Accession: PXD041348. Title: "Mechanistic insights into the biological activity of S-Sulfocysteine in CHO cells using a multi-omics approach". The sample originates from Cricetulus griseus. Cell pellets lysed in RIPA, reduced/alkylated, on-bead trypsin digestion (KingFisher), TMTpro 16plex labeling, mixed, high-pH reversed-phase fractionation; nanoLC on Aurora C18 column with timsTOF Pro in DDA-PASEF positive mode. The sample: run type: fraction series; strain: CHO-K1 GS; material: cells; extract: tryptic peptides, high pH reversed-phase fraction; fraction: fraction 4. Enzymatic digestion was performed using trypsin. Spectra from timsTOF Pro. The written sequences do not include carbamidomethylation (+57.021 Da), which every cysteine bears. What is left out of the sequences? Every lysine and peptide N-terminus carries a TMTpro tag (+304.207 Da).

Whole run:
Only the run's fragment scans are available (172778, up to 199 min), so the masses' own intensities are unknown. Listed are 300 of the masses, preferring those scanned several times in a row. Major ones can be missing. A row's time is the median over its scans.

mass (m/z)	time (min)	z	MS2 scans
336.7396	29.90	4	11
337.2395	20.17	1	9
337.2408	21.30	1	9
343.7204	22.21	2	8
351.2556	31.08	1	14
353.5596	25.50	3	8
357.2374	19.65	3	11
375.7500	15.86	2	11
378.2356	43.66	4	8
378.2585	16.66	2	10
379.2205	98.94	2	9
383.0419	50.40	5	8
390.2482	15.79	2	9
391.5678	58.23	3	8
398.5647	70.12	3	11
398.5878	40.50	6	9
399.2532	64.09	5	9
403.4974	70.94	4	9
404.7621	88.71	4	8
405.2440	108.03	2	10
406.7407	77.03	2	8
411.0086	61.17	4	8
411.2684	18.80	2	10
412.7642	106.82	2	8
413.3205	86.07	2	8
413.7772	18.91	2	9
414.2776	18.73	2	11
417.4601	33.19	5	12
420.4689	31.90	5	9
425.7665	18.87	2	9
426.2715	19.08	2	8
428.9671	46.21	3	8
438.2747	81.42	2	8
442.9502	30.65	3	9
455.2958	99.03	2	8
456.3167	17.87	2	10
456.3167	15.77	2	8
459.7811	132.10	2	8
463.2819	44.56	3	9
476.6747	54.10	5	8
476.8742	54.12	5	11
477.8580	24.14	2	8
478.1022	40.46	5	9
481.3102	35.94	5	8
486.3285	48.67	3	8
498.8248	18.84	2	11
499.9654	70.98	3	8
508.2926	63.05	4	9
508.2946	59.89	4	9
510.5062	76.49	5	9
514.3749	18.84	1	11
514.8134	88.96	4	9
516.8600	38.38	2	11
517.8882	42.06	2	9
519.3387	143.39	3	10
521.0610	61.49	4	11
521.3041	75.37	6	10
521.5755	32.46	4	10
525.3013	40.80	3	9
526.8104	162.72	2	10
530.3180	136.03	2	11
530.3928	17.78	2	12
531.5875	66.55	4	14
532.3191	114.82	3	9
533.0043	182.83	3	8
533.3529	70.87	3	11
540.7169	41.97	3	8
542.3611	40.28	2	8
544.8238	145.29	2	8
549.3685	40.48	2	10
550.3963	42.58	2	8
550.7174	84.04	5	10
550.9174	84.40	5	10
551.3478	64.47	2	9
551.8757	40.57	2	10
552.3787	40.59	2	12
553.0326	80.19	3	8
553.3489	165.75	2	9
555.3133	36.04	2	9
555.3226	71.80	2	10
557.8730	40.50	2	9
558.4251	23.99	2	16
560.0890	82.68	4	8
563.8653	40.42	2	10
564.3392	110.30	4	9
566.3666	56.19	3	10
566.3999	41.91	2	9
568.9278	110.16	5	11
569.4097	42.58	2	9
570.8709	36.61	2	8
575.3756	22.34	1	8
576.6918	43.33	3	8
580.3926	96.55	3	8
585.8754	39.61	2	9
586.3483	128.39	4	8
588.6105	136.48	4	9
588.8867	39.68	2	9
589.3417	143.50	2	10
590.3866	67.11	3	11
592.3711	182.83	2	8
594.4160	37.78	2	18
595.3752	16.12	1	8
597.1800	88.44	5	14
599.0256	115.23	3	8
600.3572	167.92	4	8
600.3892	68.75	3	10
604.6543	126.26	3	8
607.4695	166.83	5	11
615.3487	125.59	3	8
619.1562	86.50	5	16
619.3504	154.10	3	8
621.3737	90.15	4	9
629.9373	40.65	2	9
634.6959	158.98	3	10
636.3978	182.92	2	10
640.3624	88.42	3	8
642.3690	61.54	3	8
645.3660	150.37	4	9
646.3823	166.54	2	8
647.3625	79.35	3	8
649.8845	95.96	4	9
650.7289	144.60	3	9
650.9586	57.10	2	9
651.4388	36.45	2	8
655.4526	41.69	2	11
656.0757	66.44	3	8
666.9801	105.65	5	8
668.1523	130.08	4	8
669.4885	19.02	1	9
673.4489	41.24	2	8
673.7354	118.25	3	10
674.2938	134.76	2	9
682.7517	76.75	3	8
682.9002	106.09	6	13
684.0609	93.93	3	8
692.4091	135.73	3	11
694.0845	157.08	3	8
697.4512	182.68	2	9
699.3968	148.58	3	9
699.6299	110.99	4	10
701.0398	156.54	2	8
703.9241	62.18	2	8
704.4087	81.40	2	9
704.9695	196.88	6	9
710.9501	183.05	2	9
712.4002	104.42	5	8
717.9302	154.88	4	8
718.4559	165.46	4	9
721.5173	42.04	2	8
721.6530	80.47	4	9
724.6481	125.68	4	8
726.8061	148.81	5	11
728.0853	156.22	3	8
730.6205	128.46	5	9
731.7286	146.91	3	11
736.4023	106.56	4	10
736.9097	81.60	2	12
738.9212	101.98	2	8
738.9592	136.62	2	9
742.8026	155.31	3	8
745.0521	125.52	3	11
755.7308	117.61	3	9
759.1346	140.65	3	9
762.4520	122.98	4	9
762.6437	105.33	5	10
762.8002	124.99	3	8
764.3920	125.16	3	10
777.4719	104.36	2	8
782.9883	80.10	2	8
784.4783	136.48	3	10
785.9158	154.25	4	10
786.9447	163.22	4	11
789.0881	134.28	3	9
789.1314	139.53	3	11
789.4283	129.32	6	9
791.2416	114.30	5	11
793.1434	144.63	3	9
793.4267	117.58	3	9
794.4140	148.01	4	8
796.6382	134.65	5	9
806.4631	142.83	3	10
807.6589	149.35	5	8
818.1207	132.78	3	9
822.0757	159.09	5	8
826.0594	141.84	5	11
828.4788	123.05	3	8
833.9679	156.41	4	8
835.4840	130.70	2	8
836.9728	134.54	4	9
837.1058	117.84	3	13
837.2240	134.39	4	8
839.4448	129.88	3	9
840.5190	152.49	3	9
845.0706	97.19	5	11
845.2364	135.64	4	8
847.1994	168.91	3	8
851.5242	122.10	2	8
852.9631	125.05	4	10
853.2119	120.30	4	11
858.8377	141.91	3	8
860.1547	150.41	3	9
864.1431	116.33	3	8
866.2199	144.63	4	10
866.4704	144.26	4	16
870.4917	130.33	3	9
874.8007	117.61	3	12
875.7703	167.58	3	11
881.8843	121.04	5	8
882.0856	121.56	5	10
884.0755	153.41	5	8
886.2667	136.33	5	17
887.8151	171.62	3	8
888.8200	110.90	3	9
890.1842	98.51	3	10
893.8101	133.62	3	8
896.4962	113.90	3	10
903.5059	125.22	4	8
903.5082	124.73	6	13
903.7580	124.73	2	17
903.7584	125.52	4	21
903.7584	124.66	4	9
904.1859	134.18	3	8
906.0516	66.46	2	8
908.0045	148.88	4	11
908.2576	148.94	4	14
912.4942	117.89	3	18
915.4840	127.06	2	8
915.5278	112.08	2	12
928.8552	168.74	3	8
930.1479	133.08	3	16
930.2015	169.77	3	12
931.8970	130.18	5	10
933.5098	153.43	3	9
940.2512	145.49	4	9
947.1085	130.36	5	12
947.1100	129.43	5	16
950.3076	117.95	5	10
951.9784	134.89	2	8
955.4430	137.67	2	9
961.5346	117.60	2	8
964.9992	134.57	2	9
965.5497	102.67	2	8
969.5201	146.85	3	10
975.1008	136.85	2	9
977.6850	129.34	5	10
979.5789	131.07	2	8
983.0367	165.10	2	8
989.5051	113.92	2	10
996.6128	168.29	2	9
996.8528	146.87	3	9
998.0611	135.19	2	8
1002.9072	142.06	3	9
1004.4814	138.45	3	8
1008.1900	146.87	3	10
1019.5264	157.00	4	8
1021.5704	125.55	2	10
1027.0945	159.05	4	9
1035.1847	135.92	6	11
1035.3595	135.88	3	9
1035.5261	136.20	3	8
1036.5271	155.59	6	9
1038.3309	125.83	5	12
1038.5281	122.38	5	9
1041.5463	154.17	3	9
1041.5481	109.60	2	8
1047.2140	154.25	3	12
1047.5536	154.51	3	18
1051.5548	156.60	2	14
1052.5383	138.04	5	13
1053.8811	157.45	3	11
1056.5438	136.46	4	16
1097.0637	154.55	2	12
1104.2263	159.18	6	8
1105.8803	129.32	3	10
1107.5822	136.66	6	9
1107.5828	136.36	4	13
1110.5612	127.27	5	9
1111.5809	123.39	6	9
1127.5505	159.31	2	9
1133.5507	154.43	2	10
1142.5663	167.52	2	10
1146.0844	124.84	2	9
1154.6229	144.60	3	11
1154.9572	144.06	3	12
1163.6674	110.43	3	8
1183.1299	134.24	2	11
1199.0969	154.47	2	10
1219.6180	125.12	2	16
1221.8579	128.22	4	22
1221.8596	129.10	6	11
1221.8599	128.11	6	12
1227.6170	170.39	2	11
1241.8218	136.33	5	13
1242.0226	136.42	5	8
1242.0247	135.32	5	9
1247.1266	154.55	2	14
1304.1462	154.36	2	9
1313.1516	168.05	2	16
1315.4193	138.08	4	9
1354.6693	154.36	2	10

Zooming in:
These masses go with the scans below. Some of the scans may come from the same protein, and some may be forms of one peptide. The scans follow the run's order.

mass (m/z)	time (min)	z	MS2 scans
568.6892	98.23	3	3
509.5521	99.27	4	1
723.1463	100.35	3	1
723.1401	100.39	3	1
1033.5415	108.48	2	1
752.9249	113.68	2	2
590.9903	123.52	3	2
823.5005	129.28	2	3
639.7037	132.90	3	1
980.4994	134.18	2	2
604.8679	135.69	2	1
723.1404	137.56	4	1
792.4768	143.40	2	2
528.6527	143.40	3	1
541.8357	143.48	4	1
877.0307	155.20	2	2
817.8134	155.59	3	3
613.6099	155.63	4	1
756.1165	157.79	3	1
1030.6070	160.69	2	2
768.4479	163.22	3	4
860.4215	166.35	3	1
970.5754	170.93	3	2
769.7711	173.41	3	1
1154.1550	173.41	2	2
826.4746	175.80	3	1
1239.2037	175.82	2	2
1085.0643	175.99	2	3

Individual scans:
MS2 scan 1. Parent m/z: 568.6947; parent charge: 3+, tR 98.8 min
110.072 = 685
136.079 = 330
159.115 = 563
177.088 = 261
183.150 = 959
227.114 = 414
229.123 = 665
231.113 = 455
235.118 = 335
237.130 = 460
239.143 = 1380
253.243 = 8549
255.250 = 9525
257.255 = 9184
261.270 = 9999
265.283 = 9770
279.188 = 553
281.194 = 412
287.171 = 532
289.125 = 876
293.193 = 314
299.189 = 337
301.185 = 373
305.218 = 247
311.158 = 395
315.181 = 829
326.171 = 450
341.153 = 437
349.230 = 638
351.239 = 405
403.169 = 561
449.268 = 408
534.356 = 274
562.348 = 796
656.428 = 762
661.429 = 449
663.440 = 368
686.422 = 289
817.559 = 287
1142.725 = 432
Peaks accounted for:
817.559: y4
1142.725: y7
449.268: b2
562.348: b3
534.356: a3
Likeliest peptide: SGLPLDIKPR
Reliability: very low
Lower-ranked matches: none
Source protein: RNA binding protein gene with multiple splicing (Rbpms, A0A8C2LG43), if the peptide is right

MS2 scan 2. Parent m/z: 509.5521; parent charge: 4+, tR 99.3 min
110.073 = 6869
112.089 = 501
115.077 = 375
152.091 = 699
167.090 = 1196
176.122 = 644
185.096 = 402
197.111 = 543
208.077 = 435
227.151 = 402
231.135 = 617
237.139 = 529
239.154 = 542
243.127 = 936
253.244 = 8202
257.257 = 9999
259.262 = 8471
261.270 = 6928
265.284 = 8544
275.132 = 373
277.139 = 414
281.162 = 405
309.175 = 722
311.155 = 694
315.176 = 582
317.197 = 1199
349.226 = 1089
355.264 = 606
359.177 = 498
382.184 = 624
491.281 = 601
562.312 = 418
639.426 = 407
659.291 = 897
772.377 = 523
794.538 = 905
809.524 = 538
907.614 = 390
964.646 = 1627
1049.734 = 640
Peaks accounted for:
659.291: y5
772.377: y6
794.538: b2
907.614: b3
964.646: b4
382.184: y3-17
110.073: imm(H)
Likeliest peptide: KGLGISVLEMSHR
Reliability: low
Lower-ranked matches: none
Source protein: Phosphoserine aminotransferase (Psat1, A0A8C2QFJ2), if the peptide is right

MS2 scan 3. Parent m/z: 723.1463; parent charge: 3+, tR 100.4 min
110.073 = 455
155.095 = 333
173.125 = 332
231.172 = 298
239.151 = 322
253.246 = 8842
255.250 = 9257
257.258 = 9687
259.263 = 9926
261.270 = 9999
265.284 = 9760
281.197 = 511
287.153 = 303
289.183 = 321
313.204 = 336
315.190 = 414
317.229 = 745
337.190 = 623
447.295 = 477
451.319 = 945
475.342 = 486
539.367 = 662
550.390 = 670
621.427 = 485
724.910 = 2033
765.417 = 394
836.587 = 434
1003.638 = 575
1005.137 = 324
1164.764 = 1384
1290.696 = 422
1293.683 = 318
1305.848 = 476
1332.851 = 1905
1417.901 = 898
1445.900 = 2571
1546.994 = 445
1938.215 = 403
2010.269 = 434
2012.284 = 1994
Peaks accounted for:
451.319: y1
550.390: y2
621.427: y3
1003.638: y7
836.587: b2
475.342: b3^2
539.367: b4^2
1164.764: b5
1332.851: b7
1546.994: b9
Likeliest peptide: KVLQSPAITAVK
Reliability: high
Lower-ranked matches: none
Source protein: Polyribonucleotide nucleotidyltransferase 1, mitochondrial (Pnpt1, A0A8C2LVM9)

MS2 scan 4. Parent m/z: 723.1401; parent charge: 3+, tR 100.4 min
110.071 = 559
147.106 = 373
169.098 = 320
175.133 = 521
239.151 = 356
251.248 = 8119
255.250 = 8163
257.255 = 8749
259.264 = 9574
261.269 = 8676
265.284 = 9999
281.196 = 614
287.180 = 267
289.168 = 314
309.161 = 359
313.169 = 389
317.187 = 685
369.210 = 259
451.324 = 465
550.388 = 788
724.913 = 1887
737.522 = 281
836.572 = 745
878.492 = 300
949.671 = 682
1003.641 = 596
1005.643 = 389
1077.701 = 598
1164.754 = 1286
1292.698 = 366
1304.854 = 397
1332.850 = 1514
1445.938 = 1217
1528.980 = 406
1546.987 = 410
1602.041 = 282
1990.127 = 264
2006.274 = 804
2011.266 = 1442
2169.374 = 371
Same precursor as scan 3 and at about the same time. Recurring here: scan 3's b2, b5, b7, b9, y1, y2 and y7.
Peaks accounted for:
451.324: y1
550.388: y2
1003.641: y7
737.522: b1
836.572: b2
949.671: b3
1164.754: b5
1332.850: b7
1445.938: b8
1546.987: b9
1528.980: b9-18
1304.854: a7
Likeliest peptide: KVLQSPAITAVK
Reliability: high
Lower-ranked matches: none
Source protein: Polyribonucleotide nucleotidyltransferase 1, mitochondrial (Pnpt1, A0A8C2LVM9)

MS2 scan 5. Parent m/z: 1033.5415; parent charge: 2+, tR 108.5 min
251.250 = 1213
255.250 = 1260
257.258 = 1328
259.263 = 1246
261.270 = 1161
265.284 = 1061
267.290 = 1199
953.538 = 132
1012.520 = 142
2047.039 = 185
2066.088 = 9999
Peaks accounted for:
953.538: y6
1012.520: b6
2066.088: prec
Likeliest peptide: CADYVVTGTWSAK
Reliability: low
Lower-ranked matches: none
Source protein: Phosphoserine aminotransferase (Psat1, A0A8C2QFJ2), if the peptide is right

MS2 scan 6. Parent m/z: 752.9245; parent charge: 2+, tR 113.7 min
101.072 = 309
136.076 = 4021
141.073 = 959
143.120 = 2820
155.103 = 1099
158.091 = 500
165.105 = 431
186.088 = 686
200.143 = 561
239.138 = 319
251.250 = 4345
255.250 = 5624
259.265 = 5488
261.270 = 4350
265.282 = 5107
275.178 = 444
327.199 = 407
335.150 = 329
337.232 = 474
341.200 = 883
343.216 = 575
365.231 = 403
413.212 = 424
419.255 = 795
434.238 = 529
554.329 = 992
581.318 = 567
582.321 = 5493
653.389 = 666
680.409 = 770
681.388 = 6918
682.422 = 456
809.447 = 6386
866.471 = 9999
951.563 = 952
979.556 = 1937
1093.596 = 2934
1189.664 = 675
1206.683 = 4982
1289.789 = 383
Peaks accounted for: -
Likeliest peptide: no confident match

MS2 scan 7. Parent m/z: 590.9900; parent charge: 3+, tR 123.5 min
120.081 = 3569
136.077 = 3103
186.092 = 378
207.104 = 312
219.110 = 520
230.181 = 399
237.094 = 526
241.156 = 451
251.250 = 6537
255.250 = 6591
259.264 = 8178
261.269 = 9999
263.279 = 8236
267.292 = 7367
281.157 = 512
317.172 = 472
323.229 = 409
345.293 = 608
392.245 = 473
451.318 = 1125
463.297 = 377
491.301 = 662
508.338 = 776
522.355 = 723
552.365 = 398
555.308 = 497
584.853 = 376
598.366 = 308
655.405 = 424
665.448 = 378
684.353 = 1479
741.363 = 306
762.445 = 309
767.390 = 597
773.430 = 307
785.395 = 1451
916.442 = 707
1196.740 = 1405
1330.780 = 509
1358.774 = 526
Peaks accounted for:
451.318: y1
508.338: y2
655.405: y3
392.245: b1
555.308: b2
684.353: b3
785.395: b4
916.442: b5
767.390: b4-18
120.081: imm(F)
136.077: imm(Y)
Likeliest peptide: SYETMLSFGK
Reliability: very high
Lower-ranked matches: none
Source protein: Receptor expression-enhancing protein (Reep4, G3GUX6)

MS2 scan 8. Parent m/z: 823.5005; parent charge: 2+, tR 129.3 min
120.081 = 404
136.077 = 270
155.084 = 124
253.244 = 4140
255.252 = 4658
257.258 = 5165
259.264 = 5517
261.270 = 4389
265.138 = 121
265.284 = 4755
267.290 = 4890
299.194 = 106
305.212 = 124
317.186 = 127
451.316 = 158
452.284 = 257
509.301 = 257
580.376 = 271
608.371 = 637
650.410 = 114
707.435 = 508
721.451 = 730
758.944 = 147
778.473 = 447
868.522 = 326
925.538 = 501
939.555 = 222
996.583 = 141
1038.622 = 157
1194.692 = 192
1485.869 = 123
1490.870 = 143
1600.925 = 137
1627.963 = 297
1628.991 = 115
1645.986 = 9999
Peaks accounted for:
451.316: y1
650.410: y3
707.435: y4
778.473: y5
925.538: y6
1038.622: y7
452.284: b1
509.301: b2
608.371: b3
721.451: b4
868.522: b5
939.555: b6
996.583: b7
580.376: a3
1645.986: prec
120.081: imm(F)
305.212: whole tag
Likeliest peptide: FGVIFAGAQK
Reliability: high
Lower-ranked matches: none
Source protein: Phosphoserine aminotransferase (Psat1, A0A8C2QFJ2)

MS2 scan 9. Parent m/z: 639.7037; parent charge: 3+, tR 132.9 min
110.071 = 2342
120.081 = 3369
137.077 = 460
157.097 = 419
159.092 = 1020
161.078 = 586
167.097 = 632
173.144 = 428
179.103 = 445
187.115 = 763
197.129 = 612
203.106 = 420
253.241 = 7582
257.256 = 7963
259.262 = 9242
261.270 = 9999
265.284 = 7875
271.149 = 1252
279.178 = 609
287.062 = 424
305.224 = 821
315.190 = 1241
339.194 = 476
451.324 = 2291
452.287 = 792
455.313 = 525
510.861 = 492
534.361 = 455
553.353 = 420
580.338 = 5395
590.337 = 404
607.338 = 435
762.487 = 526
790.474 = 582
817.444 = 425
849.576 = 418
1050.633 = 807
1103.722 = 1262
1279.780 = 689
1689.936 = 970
Peaks accounted for:
451.324: y1
452.287: b1
580.338: b2
790.474: b4
534.361: y2-18
762.487: a4
120.081: imm(F)
Likeliest peptide: FQPLLTETMTK
Reliability: high
Lower-ranked matches: none
Source protein: Selenoprotein N isoform X2 (Selenon, A0A9J7JUE2)

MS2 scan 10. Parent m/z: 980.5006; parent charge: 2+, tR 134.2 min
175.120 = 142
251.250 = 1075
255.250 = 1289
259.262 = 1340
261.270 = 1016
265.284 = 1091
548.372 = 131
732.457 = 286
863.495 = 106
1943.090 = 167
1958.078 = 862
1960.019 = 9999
Peaks accounted for:
175.120: y1
Likeliest peptide: GAVLVCDMSSNFLSR
Reliability: low
Lower-ranked matches: none
Source protein: Phosphoserine aminotransferase (Psat1, A0A8C2QFJ2), if the peptide is right

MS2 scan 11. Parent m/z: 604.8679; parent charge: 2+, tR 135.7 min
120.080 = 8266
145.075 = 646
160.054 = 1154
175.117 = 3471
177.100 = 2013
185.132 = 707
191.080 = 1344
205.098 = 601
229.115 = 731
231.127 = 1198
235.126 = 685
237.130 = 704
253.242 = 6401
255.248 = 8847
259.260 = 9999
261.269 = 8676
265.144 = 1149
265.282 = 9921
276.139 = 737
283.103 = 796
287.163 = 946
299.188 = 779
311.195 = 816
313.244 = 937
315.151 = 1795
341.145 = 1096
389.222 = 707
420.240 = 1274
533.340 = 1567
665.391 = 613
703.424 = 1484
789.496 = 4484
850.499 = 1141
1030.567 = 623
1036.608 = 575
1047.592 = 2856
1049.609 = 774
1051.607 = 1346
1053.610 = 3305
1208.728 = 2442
Peaks accounted for:
175.117: y1
789.496: y7
420.240: b1
703.424: b4
850.499: b5
1208.728: prec
120.080: imm(F)
Likeliest peptide: DLLGFALR
Reliability: moderate
Lower-ranked matches: DGIIFALR - very low
Source protein: Phosphoserine aminotransferase (Psat1, A0A8C2QFJ2), if the peptide is right

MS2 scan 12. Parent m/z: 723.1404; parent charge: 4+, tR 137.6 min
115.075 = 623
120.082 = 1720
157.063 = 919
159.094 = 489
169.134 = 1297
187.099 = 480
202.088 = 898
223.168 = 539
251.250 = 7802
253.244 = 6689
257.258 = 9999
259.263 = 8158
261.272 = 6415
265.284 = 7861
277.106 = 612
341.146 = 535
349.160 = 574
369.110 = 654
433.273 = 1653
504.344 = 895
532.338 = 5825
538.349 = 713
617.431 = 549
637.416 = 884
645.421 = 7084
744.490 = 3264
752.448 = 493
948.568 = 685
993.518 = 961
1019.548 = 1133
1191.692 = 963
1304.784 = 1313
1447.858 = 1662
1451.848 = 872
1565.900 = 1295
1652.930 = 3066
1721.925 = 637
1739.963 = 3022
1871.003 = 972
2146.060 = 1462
Peaks accounted for:
538.349: y2
637.416: y3
752.448: y4
948.568: y6
1191.692: y8
1304.784: y9
1451.848: y10
1565.900: y11
1652.930: y12
1739.963: y13
1871.003: y14
993.518: y15^2
2146.060: y16
433.273: b2
532.338: b3
645.421: b4
744.490: b5
1019.548: b7
1721.925: y13-18
504.344: a3
617.431: a4
120.082: imm(F)
Likeliest peptide: GAVLVCDMSSNFLSRPVDVSK
Reliability: very high
Lower-ranked matches: none
Source protein: Phosphoserine aminotransferase (Psat1, A0A8C2QFJ2)

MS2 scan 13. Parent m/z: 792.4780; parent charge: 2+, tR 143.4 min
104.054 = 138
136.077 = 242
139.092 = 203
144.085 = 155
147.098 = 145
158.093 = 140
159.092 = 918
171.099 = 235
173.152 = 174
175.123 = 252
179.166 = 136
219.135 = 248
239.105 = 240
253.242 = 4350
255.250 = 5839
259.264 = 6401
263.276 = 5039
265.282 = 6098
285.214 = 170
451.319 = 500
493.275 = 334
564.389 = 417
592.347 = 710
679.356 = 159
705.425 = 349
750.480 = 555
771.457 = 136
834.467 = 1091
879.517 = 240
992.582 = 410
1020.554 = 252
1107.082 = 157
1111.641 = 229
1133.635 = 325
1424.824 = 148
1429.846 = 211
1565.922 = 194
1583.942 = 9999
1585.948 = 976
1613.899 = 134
Peaks accounted for:
451.319: y1
750.480: y3
879.517: y4
493.275: b2
592.347: b3
705.425: b4
834.467: b5
1020.554: b6
1133.635: b7
1583.942: prec
104.054: imm(M)
159.092: imm(W)
Likeliest peptide: GMVLEWIK
Reliability: moderate
Lower-ranked matches: none
Source protein: Phosphoserine aminotransferase (Psat1, A0A8C2QFJ2), if the peptide is right

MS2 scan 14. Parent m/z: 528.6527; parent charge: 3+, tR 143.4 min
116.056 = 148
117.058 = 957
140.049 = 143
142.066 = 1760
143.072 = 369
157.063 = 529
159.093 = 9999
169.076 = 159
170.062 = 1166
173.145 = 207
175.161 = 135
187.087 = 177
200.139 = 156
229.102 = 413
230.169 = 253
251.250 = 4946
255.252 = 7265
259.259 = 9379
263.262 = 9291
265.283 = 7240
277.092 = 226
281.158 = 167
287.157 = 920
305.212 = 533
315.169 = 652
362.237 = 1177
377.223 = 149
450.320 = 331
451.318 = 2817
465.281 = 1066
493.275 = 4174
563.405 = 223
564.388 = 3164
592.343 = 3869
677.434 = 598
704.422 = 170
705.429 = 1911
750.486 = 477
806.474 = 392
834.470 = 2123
Peaks accounted for:
451.318: y1
750.486: y3
362.237: b1
493.275: b2
592.343: b3
705.429: b4
834.470: b5
465.281: a2
677.434: a4
806.474: a5
159.093: imm(W)
305.212: whole tag
Likeliest peptide: GMVLEWIK
Reliability: very high
Lower-ranked matches: none
Source protein: Phosphoserine aminotransferase (Psat1, A0A8C2QFJ2)

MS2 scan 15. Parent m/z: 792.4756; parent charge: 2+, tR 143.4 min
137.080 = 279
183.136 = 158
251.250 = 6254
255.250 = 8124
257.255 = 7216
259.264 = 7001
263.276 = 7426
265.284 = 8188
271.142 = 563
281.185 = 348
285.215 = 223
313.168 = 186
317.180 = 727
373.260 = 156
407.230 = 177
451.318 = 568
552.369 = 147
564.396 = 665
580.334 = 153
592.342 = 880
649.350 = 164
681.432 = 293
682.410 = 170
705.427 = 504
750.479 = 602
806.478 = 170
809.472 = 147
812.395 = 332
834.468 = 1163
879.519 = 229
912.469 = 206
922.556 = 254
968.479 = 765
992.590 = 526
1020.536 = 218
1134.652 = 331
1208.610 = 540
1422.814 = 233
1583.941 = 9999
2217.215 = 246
The same neutral mass as scan 14, at another charge and at about the same time. The peaks in common include scan 14's b3, b4, b5, y1 and y3.
Peaks accounted for:
451.318: y1
564.396: y2
750.479: y3
879.519: y4
592.342: b3
705.427: b4
834.468: b5
1020.536: b6
806.478: a5
1583.941: prec
Likeliest peptide: GMVLEWIK
Reliability: moderate
Lower-ranked matches: none
Source protein: Phosphoserine aminotransferase (Psat1, A0A8C2QFJ2), if the peptide is right

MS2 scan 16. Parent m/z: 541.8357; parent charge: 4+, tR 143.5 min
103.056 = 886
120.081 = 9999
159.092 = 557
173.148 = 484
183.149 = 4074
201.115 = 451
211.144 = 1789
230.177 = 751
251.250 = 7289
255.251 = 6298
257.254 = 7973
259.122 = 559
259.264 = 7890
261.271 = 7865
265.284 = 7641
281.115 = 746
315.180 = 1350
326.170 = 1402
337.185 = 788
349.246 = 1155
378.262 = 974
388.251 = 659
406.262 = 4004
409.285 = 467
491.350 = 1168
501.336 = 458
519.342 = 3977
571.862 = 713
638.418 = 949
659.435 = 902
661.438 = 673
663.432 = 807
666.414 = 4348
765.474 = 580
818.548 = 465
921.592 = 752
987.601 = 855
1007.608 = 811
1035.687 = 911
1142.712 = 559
Peaks accounted for:
409.285: y4^2
1142.712: y7
571.862: y7^2
406.262: b1
519.342: b2
666.414: b3
765.474: b4
501.336: b2-18
378.262: a1
491.350: a2
638.418: a3
326.170: int(PLD)
120.081: imm(F)
Likeliest peptide: TLFVSGLPLDIKPR
Reliability: high
Lower-ranked matches: none
Source protein: RNA binding protein gene with multiple splicing (Rbpms, A0A8C2LG43)

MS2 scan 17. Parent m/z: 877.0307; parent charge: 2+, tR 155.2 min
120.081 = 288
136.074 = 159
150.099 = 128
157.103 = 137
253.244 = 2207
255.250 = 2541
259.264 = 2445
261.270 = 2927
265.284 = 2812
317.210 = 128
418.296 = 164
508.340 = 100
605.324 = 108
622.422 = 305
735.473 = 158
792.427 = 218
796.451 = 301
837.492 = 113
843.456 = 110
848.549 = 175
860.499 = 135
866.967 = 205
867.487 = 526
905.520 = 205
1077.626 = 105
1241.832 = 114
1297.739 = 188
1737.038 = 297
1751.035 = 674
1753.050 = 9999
Peaks accounted for:
735.473: y4
848.549: y5
418.296: b1
792.427: b4
905.520: b5
1753.050: prec
Likeliest peptide: LMNEILNGIK
Reliability: high
Lower-ranked matches: none
Source protein: Multidrug resistance-associated protein 1 (Abcc1, A0A9J7EZT7)

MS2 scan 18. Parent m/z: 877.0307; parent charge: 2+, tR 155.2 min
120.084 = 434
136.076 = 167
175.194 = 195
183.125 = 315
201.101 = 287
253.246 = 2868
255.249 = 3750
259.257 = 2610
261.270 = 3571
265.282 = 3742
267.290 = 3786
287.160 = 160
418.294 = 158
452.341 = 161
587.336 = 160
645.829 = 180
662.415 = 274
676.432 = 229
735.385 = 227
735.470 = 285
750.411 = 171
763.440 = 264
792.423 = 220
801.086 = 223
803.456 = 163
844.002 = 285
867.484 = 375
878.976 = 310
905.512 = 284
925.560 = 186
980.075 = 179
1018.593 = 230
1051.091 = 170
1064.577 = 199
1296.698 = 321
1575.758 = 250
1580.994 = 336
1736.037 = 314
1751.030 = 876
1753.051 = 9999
The same precursor as scan 17 and at about the same time. Shared peaks include scan 17's b1, b4, b5 and y4.
Peaks accounted for:
735.470: y4
418.294: b1
792.423: b4
905.512: b5
1018.593: b6
1753.051: prec
Likeliest peptide: LMNEILNGIK
Reliability: high
Lower-ranked matches: none
Source protein: Multidrug resistance-associated protein 1 (Abcc1, A0A9J7EZT7)

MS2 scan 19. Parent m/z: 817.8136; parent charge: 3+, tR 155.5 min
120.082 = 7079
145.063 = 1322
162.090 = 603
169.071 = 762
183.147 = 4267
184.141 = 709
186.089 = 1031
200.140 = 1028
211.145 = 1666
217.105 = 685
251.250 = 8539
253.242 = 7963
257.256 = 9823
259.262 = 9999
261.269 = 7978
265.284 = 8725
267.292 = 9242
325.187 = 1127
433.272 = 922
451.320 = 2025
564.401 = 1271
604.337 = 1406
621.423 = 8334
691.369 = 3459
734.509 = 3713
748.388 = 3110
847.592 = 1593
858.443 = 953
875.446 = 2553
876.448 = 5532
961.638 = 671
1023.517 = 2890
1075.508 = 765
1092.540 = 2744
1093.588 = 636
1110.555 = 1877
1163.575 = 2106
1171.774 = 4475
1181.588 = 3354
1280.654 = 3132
Peaks accounted for:
451.320: y1
564.401: y2
621.423: y3
734.509: y4
847.592: y5
961.638: y6
1171.774: y8
433.272: b1
604.337: b4
691.369: b5
748.388: b6
876.448: b7
1023.517: b8
1110.555: b9
1181.588: b10
1280.654: b11
858.443: b7-18
1092.540: b9-18
1163.575: b10-18
183.147: int(PL-28)
186.089: int(GQ)
211.145: int(PL)
325.187: int(PLN)
120.082: imm(F)
Likeliest peptide: QGGGSGQFSAVPLNLIGLK
Reliability: very high
Lower-ranked matches: none
Source protein: Phosphoserine aminotransferase (Psat1, A0A8C2QFJ2)

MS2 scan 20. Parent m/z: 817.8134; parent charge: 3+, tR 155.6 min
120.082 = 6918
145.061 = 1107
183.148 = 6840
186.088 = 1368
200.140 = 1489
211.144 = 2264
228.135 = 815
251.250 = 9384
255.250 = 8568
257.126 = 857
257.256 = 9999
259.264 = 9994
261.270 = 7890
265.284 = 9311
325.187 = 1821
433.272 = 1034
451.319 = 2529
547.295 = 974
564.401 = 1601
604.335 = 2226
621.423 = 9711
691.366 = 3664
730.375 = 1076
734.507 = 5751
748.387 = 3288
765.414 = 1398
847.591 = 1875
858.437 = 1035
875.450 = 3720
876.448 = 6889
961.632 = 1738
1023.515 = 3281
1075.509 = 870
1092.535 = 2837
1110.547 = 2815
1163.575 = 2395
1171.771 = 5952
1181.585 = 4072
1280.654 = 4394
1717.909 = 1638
Same precursor as scan 19 and at about the same time. Recurring here: that scan's b11, y1, y2, y3, y4, y5, y6 and y8.
Peaks accounted for:
451.319: y1
564.401: y2
621.423: y3
734.507: y4
847.591: y5
961.632: y6
1171.771: y8
433.272: b1
604.335: b4
691.366: b5
748.387: b6
876.448: b7
1023.515: b8
1110.547: b9
1181.585: b10
1280.654: b11
1717.909: b15
730.375: b6-18
858.437: b7-18
1092.535: b9-18
1163.575: b10-18
145.061: int(GS)
183.148: int(PL-28)
186.088: int(GQ)
200.140: int(LN-28)
211.144: int(PL)
228.135: int(LN)
325.187: int(PLN)
120.082: imm(F)
Likeliest peptide: QGGGSGQFSAVPLNLIGLK
Reliability: very high
Lower-ranked matches: none
Source protein: Phosphoserine aminotransferase (Psat1, A0A8C2QFJ2)

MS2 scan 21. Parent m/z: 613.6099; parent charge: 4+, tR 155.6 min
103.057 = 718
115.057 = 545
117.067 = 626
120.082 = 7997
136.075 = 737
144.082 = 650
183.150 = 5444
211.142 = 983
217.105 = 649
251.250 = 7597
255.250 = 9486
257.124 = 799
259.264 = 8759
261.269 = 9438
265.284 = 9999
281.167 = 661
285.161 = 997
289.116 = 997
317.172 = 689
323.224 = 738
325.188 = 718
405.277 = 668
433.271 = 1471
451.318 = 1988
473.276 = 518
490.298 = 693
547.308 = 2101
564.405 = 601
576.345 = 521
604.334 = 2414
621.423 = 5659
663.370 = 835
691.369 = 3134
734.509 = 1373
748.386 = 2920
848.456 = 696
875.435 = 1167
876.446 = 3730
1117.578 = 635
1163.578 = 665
The same neutral mass as scan 20, at another charge and at about the same time. Shared peaks include that scan's b4, b5, b6, b7, y1, y2, y3 and y4.
Peaks accounted for:
451.318: y1
564.405: y2
621.423: y3
734.509: y4
433.271: b1
490.298: b2
547.308: b3
604.334: b4
691.369: b5
748.386: b6
876.446: b7
1163.578: b10-18
405.277: a1
663.370: a5
848.456: a7
325.188: int(PLN)
120.082: imm(F)
Likeliest peptide: QGGGSGQFSAVPLNLIGLK
Reliability: very high
Lower-ranked matches: none
Source protein: Phosphoserine aminotransferase (Psat1, A0A8C2QFJ2)

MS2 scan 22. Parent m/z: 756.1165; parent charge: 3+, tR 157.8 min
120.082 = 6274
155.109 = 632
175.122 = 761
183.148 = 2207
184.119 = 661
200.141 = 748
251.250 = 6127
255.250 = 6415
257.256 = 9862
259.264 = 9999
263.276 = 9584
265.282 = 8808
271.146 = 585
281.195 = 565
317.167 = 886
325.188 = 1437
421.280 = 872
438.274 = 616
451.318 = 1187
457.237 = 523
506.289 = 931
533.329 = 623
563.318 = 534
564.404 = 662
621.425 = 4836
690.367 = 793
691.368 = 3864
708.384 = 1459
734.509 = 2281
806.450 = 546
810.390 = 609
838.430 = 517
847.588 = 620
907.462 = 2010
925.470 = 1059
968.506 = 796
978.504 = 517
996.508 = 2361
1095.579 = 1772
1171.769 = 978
Compared with scan 21, the neutral mass is about 185.08 Da lighter. The peaks in common include that scan's y1, y2, y3 and y4. Shifted by that mass: that scan's b5 to 506.289 (b3 here), b7 to 691.368 (b5 here).
Peaks accounted for:
451.318: y1
564.404: y2
621.425: y3
734.509: y4
847.588: y5
1171.769: y8
506.289: b3
691.368: b5
838.430: b6
925.470: b7
996.508: b8
1095.579: b9
907.462: b7-18
978.504: b8-18
968.506: a8
325.188: int(PLN)
438.274: int(PLNL)
120.082: imm(F)
Likeliest peptide: GGSGQFSAVPLNLIGLK
Reliability: very high
Lower-ranked matches: none
Source protein: Phosphoserine aminotransferase (Psat1, A0A8C2QFJ2)

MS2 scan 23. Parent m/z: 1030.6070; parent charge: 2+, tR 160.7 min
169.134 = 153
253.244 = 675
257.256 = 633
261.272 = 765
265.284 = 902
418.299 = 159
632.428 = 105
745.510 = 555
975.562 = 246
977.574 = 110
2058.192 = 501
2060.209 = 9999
Peaks accounted for:
975.562: y9
418.299: b1
632.428: b3
745.510: b4
2060.209: prec
Likeliest peptide: ITIIPQDPVLFSGSLR
Reliability: high
Lower-ranked matches: none
Source protein: Multidrug resistance-associated protein 1 (Abcc1, A0A9J7EZT7)

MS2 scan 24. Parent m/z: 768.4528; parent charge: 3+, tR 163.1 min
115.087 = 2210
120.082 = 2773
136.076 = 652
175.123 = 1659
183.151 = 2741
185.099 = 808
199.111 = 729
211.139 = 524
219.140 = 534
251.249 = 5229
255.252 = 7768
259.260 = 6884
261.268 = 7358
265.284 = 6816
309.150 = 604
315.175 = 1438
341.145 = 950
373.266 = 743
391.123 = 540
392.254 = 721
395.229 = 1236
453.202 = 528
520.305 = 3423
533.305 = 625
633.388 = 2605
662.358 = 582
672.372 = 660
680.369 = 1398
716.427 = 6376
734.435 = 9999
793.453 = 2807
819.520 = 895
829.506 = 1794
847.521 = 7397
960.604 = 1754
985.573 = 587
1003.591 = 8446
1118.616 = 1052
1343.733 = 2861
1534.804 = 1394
Peaks accounted for:
533.305: y5
680.369: y6
793.453: y7
1003.591: y9
1118.616: y10
1343.733: y12
672.372: y12^2
520.305: b2
633.388: b3
734.435: b4
847.521: b5
960.604: b6
662.358: y6-18
985.573: y9-18
716.427: b4-18
829.506: b5-18
819.520: a5
341.145: int(PQD)
120.082: imm(F)
Likeliest peptide: SQLTIIPQDPILFSGTLR
Reliability: very high
Lower-ranked matches: none
Source protein: a variant or close relative of Multidrug resistance-associated protein 1 (Abcc1, A0A9J7EZT7)

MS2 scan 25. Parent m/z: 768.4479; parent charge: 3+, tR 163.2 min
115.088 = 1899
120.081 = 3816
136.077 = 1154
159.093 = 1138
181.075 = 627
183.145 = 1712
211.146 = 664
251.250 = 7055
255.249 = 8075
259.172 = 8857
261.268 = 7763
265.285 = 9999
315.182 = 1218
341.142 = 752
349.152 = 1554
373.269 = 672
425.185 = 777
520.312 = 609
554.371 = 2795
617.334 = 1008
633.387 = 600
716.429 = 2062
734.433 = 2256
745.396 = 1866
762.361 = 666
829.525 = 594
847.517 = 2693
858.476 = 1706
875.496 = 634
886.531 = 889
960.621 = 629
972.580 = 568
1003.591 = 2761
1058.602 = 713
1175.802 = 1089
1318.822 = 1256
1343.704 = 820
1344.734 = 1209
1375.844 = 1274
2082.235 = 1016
The same precursor as scan 24 and at about the same time. The peaks in common include that scan's b3, b4, b5 and y9.
Peaks accounted for:
1003.591: y9
633.387: b3
734.433: b4
847.517: b5
716.429: b4-18
120.081: imm(F)
Likeliest peptide: SQLTIIPQDPILFSGTLR
Reliability: high
Lower-ranked matches: none
Source protein: a variant or close relative of Multidrug resistance-associated protein 1 (Abcc1, A0A9J7EZT7)
Probably co-isolated: IAVSKPNGPLADLQSLLQSGAQVR (4+, m/z 768.45): y6 617.334, y7 745.396, y8 858.476, b7 1318.822, b8 1375.844

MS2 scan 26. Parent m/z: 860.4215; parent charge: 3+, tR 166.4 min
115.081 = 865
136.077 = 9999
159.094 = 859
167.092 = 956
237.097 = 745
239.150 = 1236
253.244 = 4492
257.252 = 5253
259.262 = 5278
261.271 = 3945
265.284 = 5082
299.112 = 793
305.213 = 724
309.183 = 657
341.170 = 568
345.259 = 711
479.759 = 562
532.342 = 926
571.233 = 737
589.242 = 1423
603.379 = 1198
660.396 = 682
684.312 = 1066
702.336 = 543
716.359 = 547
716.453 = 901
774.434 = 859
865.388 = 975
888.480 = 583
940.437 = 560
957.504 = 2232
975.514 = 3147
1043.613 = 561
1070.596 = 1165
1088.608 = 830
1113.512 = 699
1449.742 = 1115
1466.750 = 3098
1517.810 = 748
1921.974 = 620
Peaks accounted for:
1113.512: y9
532.342: b2
603.379: b3
660.396: b4
774.434: b5
888.480: b6
975.514: b7
1088.608: b8
1466.750: b11
957.504: b7-18
1070.596: b8-18
1449.742: b11-17
589.242: int(PPCFS)
136.077: imm(Y)
305.213: whole tag
Likeliest peptide: VQAGNNSLYNTPPCFSIYVM
Reliability: high
Lower-ranked matches: none
Source protein: Phosphoserine aminotransferase (Psat1, A0A8C2QFJ2)

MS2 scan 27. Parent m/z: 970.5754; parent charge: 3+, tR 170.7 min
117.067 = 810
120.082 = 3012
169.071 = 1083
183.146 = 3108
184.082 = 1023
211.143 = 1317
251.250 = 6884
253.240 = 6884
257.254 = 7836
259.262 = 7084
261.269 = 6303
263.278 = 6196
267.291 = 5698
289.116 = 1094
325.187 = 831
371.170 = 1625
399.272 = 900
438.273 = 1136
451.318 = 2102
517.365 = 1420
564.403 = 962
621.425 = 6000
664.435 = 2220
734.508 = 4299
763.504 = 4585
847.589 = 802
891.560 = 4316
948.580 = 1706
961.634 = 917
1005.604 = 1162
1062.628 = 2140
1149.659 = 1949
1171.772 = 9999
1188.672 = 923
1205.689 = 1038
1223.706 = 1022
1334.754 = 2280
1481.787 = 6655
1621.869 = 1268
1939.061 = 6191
Relative to scan 19, the neutral mass is about 458.29 Da heavier. The peaks in common include that scan's y1, y2, y3, y4, y5, y6 and y8. Moved by the same mass: scan 19's b1 to 891.560 (b5 here), b4 to 1062.628 (b8 here), b5 to 1149.659 (b9 here), b8 to 1481.787 (b12 here).
Peaks accounted for:
451.318: y1
564.403: y2
621.425: y3
734.508: y4
847.589: y5
961.634: y6
1171.772: y8
517.365: b2
664.435: b3
763.504: b4
891.560: b5
948.580: b6
1005.604: b7
1062.628: b8
1149.659: b9
1481.787: b12
1188.672: b10-18
1621.869: b14-18
211.143: int(PL)
325.187: int(PLN)
438.273: int(PLNL)
120.082: imm(F)
Likeliest peptide: VIFVQGGGSGQFSAVPLNLIGLK
Reliability: very high
Lower-ranked matches: none
Source protein: Phosphoserine aminotransferase (Psat1, A0A8C2QFJ2)

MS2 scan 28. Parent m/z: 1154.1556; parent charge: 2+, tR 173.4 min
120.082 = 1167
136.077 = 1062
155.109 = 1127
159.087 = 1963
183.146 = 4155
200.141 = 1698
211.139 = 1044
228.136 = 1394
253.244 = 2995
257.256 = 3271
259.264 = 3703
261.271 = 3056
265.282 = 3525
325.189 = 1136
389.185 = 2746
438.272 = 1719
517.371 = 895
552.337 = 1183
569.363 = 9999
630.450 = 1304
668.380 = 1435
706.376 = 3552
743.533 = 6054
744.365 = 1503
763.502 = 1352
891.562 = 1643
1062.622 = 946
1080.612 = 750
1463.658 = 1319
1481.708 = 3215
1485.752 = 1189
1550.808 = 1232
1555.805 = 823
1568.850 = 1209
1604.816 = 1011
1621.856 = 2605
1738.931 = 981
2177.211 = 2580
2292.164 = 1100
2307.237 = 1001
Relative to scan 27, the neutral mass is about 602.41 Da lighter. Recurring here: scan 27's b2, b4, b5 and b8. Moved by the same mass: that scan's y8 to 569.363 (y5 here).
Peaks accounted for:
569.363: y5
517.371: b2
763.502: b4
891.562: b5
1062.622: b8
1568.850: b13
1738.931: b15
552.337: y5-17
1550.808: b13-18
1621.856: b14-18
325.189: int(PLN)
438.272: int(PLNL)
120.082: imm(F)
Likeliest peptide: VIFVQGGGSGQFSAVPLNLI
Reliability: high
Lower-ranked matches: none
Source protein: Phosphoserine aminotransferase (Psat1, A0A8C2QFJ2)

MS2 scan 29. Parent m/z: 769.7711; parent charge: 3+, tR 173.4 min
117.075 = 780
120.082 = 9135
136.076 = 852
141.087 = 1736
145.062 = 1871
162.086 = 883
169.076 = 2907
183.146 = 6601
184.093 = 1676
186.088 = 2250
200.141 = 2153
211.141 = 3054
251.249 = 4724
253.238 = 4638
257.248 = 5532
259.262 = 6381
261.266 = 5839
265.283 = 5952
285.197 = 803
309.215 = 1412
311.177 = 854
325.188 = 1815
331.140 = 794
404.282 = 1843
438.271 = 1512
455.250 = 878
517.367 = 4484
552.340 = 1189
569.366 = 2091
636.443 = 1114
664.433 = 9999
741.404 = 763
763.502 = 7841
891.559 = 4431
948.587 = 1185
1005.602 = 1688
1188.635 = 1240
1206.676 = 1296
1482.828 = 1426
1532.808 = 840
The same neutral mass as scan 28, in a different charge state and at about the same time. The peaks in common include that scan's b2, b4, b5 and y5.
Peaks accounted for:
569.366: y5
404.282: b1
517.367: b2
664.433: b3
763.502: b4
891.559: b5
948.587: b6
1005.602: b7
1206.676: b10
552.340: y5-17
636.443: a3
325.188: int(PLN)
438.271: int(PLNL)
120.082: imm(F)
Likeliest peptide: VIFVQGGGSGQFSAVPLNLI
Reliability: high
Lower-ranked matches: none
Source protein: Phosphoserine aminotransferase (Psat1, A0A8C2QFJ2)

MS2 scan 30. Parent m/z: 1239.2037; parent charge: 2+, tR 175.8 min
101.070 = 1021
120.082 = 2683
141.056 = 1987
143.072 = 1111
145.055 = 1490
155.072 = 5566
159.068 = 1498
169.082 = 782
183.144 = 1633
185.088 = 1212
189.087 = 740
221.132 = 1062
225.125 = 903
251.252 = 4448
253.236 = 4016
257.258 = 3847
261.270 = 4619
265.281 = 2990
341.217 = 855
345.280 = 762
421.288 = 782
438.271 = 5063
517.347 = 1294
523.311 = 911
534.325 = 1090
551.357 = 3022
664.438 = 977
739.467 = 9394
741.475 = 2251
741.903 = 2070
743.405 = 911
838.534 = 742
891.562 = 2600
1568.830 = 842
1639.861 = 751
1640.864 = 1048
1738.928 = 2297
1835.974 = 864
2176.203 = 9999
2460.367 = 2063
Against scan 28, this peptide measures about 170.10 Da heavier. Recurring here: scan 28's b5, b13 and b15. Moved by the same mass: that scan's y5 to 739.467 (y7 here).
Peaks accounted for:
739.467: y7
838.534: y8
664.438: b3
891.562: b5
1568.830: b13
1639.861: b14
1738.928: b15
1835.974: b16
2176.203: b19
341.217: int(LNL)
438.271: int(PLNL)
101.070: imm(Q)
120.082: imm(F)
1640.864: b14 M+1
Likeliest peptide: VIFVQGGGSGQFSAVPLNLIGL
Reliability: moderate
Lower-ranked matches: none
Source protein: Phosphoserine aminotransferase (Psat1, A0A8C2QFJ2), if the peptide is right

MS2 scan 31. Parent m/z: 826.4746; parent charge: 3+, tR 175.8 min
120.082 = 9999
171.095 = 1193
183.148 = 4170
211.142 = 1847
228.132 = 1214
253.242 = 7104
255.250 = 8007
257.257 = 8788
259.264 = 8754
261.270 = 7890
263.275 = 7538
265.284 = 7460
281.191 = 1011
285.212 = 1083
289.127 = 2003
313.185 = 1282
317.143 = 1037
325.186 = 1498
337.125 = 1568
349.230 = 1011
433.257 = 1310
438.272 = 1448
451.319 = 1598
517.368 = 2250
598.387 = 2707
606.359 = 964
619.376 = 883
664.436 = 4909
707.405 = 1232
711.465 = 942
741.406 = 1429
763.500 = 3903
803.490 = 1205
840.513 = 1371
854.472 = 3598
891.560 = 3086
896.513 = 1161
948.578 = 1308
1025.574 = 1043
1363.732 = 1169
Relative to scan 28, the neutral mass is about 170.11 Da heavier. Shared peaks include that scan's b2, b4 and b5.
Peaks accounted for:
517.368: b2
664.436: b3
763.500: b4
891.560: b5
948.578: b6
325.186: int(PLN)
438.272: int(PLNL)
120.082: imm(F)
Likeliest peptide: VIFVQGGGSGQFSAVPLNLIGL
Reliability: low
Lower-ranked matches: none
Source protein: Phosphoserine aminotransferase (Psat1, A0A8C2QFJ2), if the peptide is right

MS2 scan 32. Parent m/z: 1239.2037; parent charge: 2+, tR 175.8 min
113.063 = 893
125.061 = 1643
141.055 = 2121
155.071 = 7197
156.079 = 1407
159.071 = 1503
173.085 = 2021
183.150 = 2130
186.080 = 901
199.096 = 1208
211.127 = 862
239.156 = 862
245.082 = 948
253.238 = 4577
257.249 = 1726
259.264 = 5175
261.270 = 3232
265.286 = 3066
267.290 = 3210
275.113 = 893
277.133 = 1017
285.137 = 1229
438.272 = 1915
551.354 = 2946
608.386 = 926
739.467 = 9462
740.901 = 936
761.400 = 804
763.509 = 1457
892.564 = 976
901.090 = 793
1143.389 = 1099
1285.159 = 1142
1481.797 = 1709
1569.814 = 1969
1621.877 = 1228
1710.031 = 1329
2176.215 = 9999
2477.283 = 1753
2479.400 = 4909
Relative to scan 27, the neutral mass is about 432.31 Da lighter. The peaks in common include scan 27's b4 and b12. Moved by the same mass: scan 27's y8 to 739.467 (y7 here).
Peaks accounted for:
739.467: y7
763.509: b4
1481.797: b12
2176.215: b19
892.564: y9-17
1569.814: y17-17
1621.877: b14-18
438.272: int(PLNL)
551.354: int(PLNLI)
Likeliest peptide: VIFVQGGGSGQFSAVPLNLIGL
Reliability: low
Lower-ranked matches: none
Source protein: Phosphoserine aminotransferase (Psat1, A0A8C2QFJ2), if the peptide is right

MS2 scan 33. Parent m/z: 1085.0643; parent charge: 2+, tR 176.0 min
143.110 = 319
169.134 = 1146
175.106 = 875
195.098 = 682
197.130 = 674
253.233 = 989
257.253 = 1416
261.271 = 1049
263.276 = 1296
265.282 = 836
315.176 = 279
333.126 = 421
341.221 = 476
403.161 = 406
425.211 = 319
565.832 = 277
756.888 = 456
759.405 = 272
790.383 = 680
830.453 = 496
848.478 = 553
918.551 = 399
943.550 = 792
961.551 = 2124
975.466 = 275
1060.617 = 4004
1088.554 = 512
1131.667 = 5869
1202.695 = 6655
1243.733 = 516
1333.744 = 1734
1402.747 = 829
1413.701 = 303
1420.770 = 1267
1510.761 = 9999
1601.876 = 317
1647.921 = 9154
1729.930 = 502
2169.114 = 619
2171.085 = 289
Peaks accounted for: -
Likeliest peptide: none found

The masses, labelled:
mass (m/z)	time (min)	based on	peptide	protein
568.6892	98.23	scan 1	SGLPLDIKPR (only a guess)	Rbpms, if the peptide is right
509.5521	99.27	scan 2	KGLGISVLEMSHR (uncertain)	Psat1, if the peptide is right
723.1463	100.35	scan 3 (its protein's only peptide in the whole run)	KVLQSPAITAVK	Pnpt1 (rests on one peptide)
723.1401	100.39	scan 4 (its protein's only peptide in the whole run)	KVLQSPAITAVK	Pnpt1 (rests on one peptide)
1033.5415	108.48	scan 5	CADYVVTGTWSAK (uncertain)	Psat1, if the peptide is right
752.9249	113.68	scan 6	unknown	-
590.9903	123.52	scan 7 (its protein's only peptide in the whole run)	SYETMLSFGK	Reep4 (rests on one peptide)
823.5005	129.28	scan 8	FGVIFAGAQK	Psat1
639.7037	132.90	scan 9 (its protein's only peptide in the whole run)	FQPLLTETMTK	Selenon (rests on one peptide)
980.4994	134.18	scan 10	GAVLVCDMSSNFLSR (uncertain)	Psat1, if the peptide is right
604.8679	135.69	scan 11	DLLGFALR (uncertain)	Psat1, if the peptide is right
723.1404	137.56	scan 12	GAVLVCDMSSNFLSRPVDVSK	Psat1
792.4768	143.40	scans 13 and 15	GMVLEWIK (uncertain)	Psat1, if the peptide is right
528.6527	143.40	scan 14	GMVLEWIK	Psat1
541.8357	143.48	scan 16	TLFVSGLPLDIKPR	Rbpms
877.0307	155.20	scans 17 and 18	LMNEILNGIK	Abcc1
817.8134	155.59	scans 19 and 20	QGGGSGQFSAVPLNLIGLK	Psat1
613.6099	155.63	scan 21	QGGGSGQFSAVPLNLIGLK	Psat1
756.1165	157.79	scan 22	GGSGQFSAVPLNLIGLK	Psat1
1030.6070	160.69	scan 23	ITIIPQDPVLFSGSLR	Abcc1
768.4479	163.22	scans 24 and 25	SQLTIIPQDPILFSGTLR	a variant or close relative of Abcc1
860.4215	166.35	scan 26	VQAGNNSLYNTPPCFSIYVM	Psat1
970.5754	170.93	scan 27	VIFVQGGGSGQFSAVPLNLIGLK	Psat1
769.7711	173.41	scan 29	VIFVQGGGSGQFSAVPLNLI	Psat1
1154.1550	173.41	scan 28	VIFVQGGGSGQFSAVPLNLI	Psat1
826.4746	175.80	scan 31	VIFVQGGGSGQFSAVPLNLIGL (uncertain)	Psat1, if the peptide is right
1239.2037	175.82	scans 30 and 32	VIFVQGGGSGQFSAVPLNLIGL (uncertain)	Psat1, if the peptide is right
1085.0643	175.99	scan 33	unknown	-

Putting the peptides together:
- Scans 8, 12, 14, 19, 20, 21, 22, 26, 27, 28 and 29: 8 peptides of Phosphoserine aminotransferase (Psat1, A0A8C2QFJ2). These scans cover residues 72-94, 170-200 and 232-259 of its 370 residues. Scans 2, 5, 10, 11, 13, 15, 30, 31 and 32 may belong here too.
- Scans 17, 18, 23, 24 and 25: 3 peptides of Multidrug resistance-associated protein 1 (Abcc1, A0A9J7EZT7) or of its close relatives.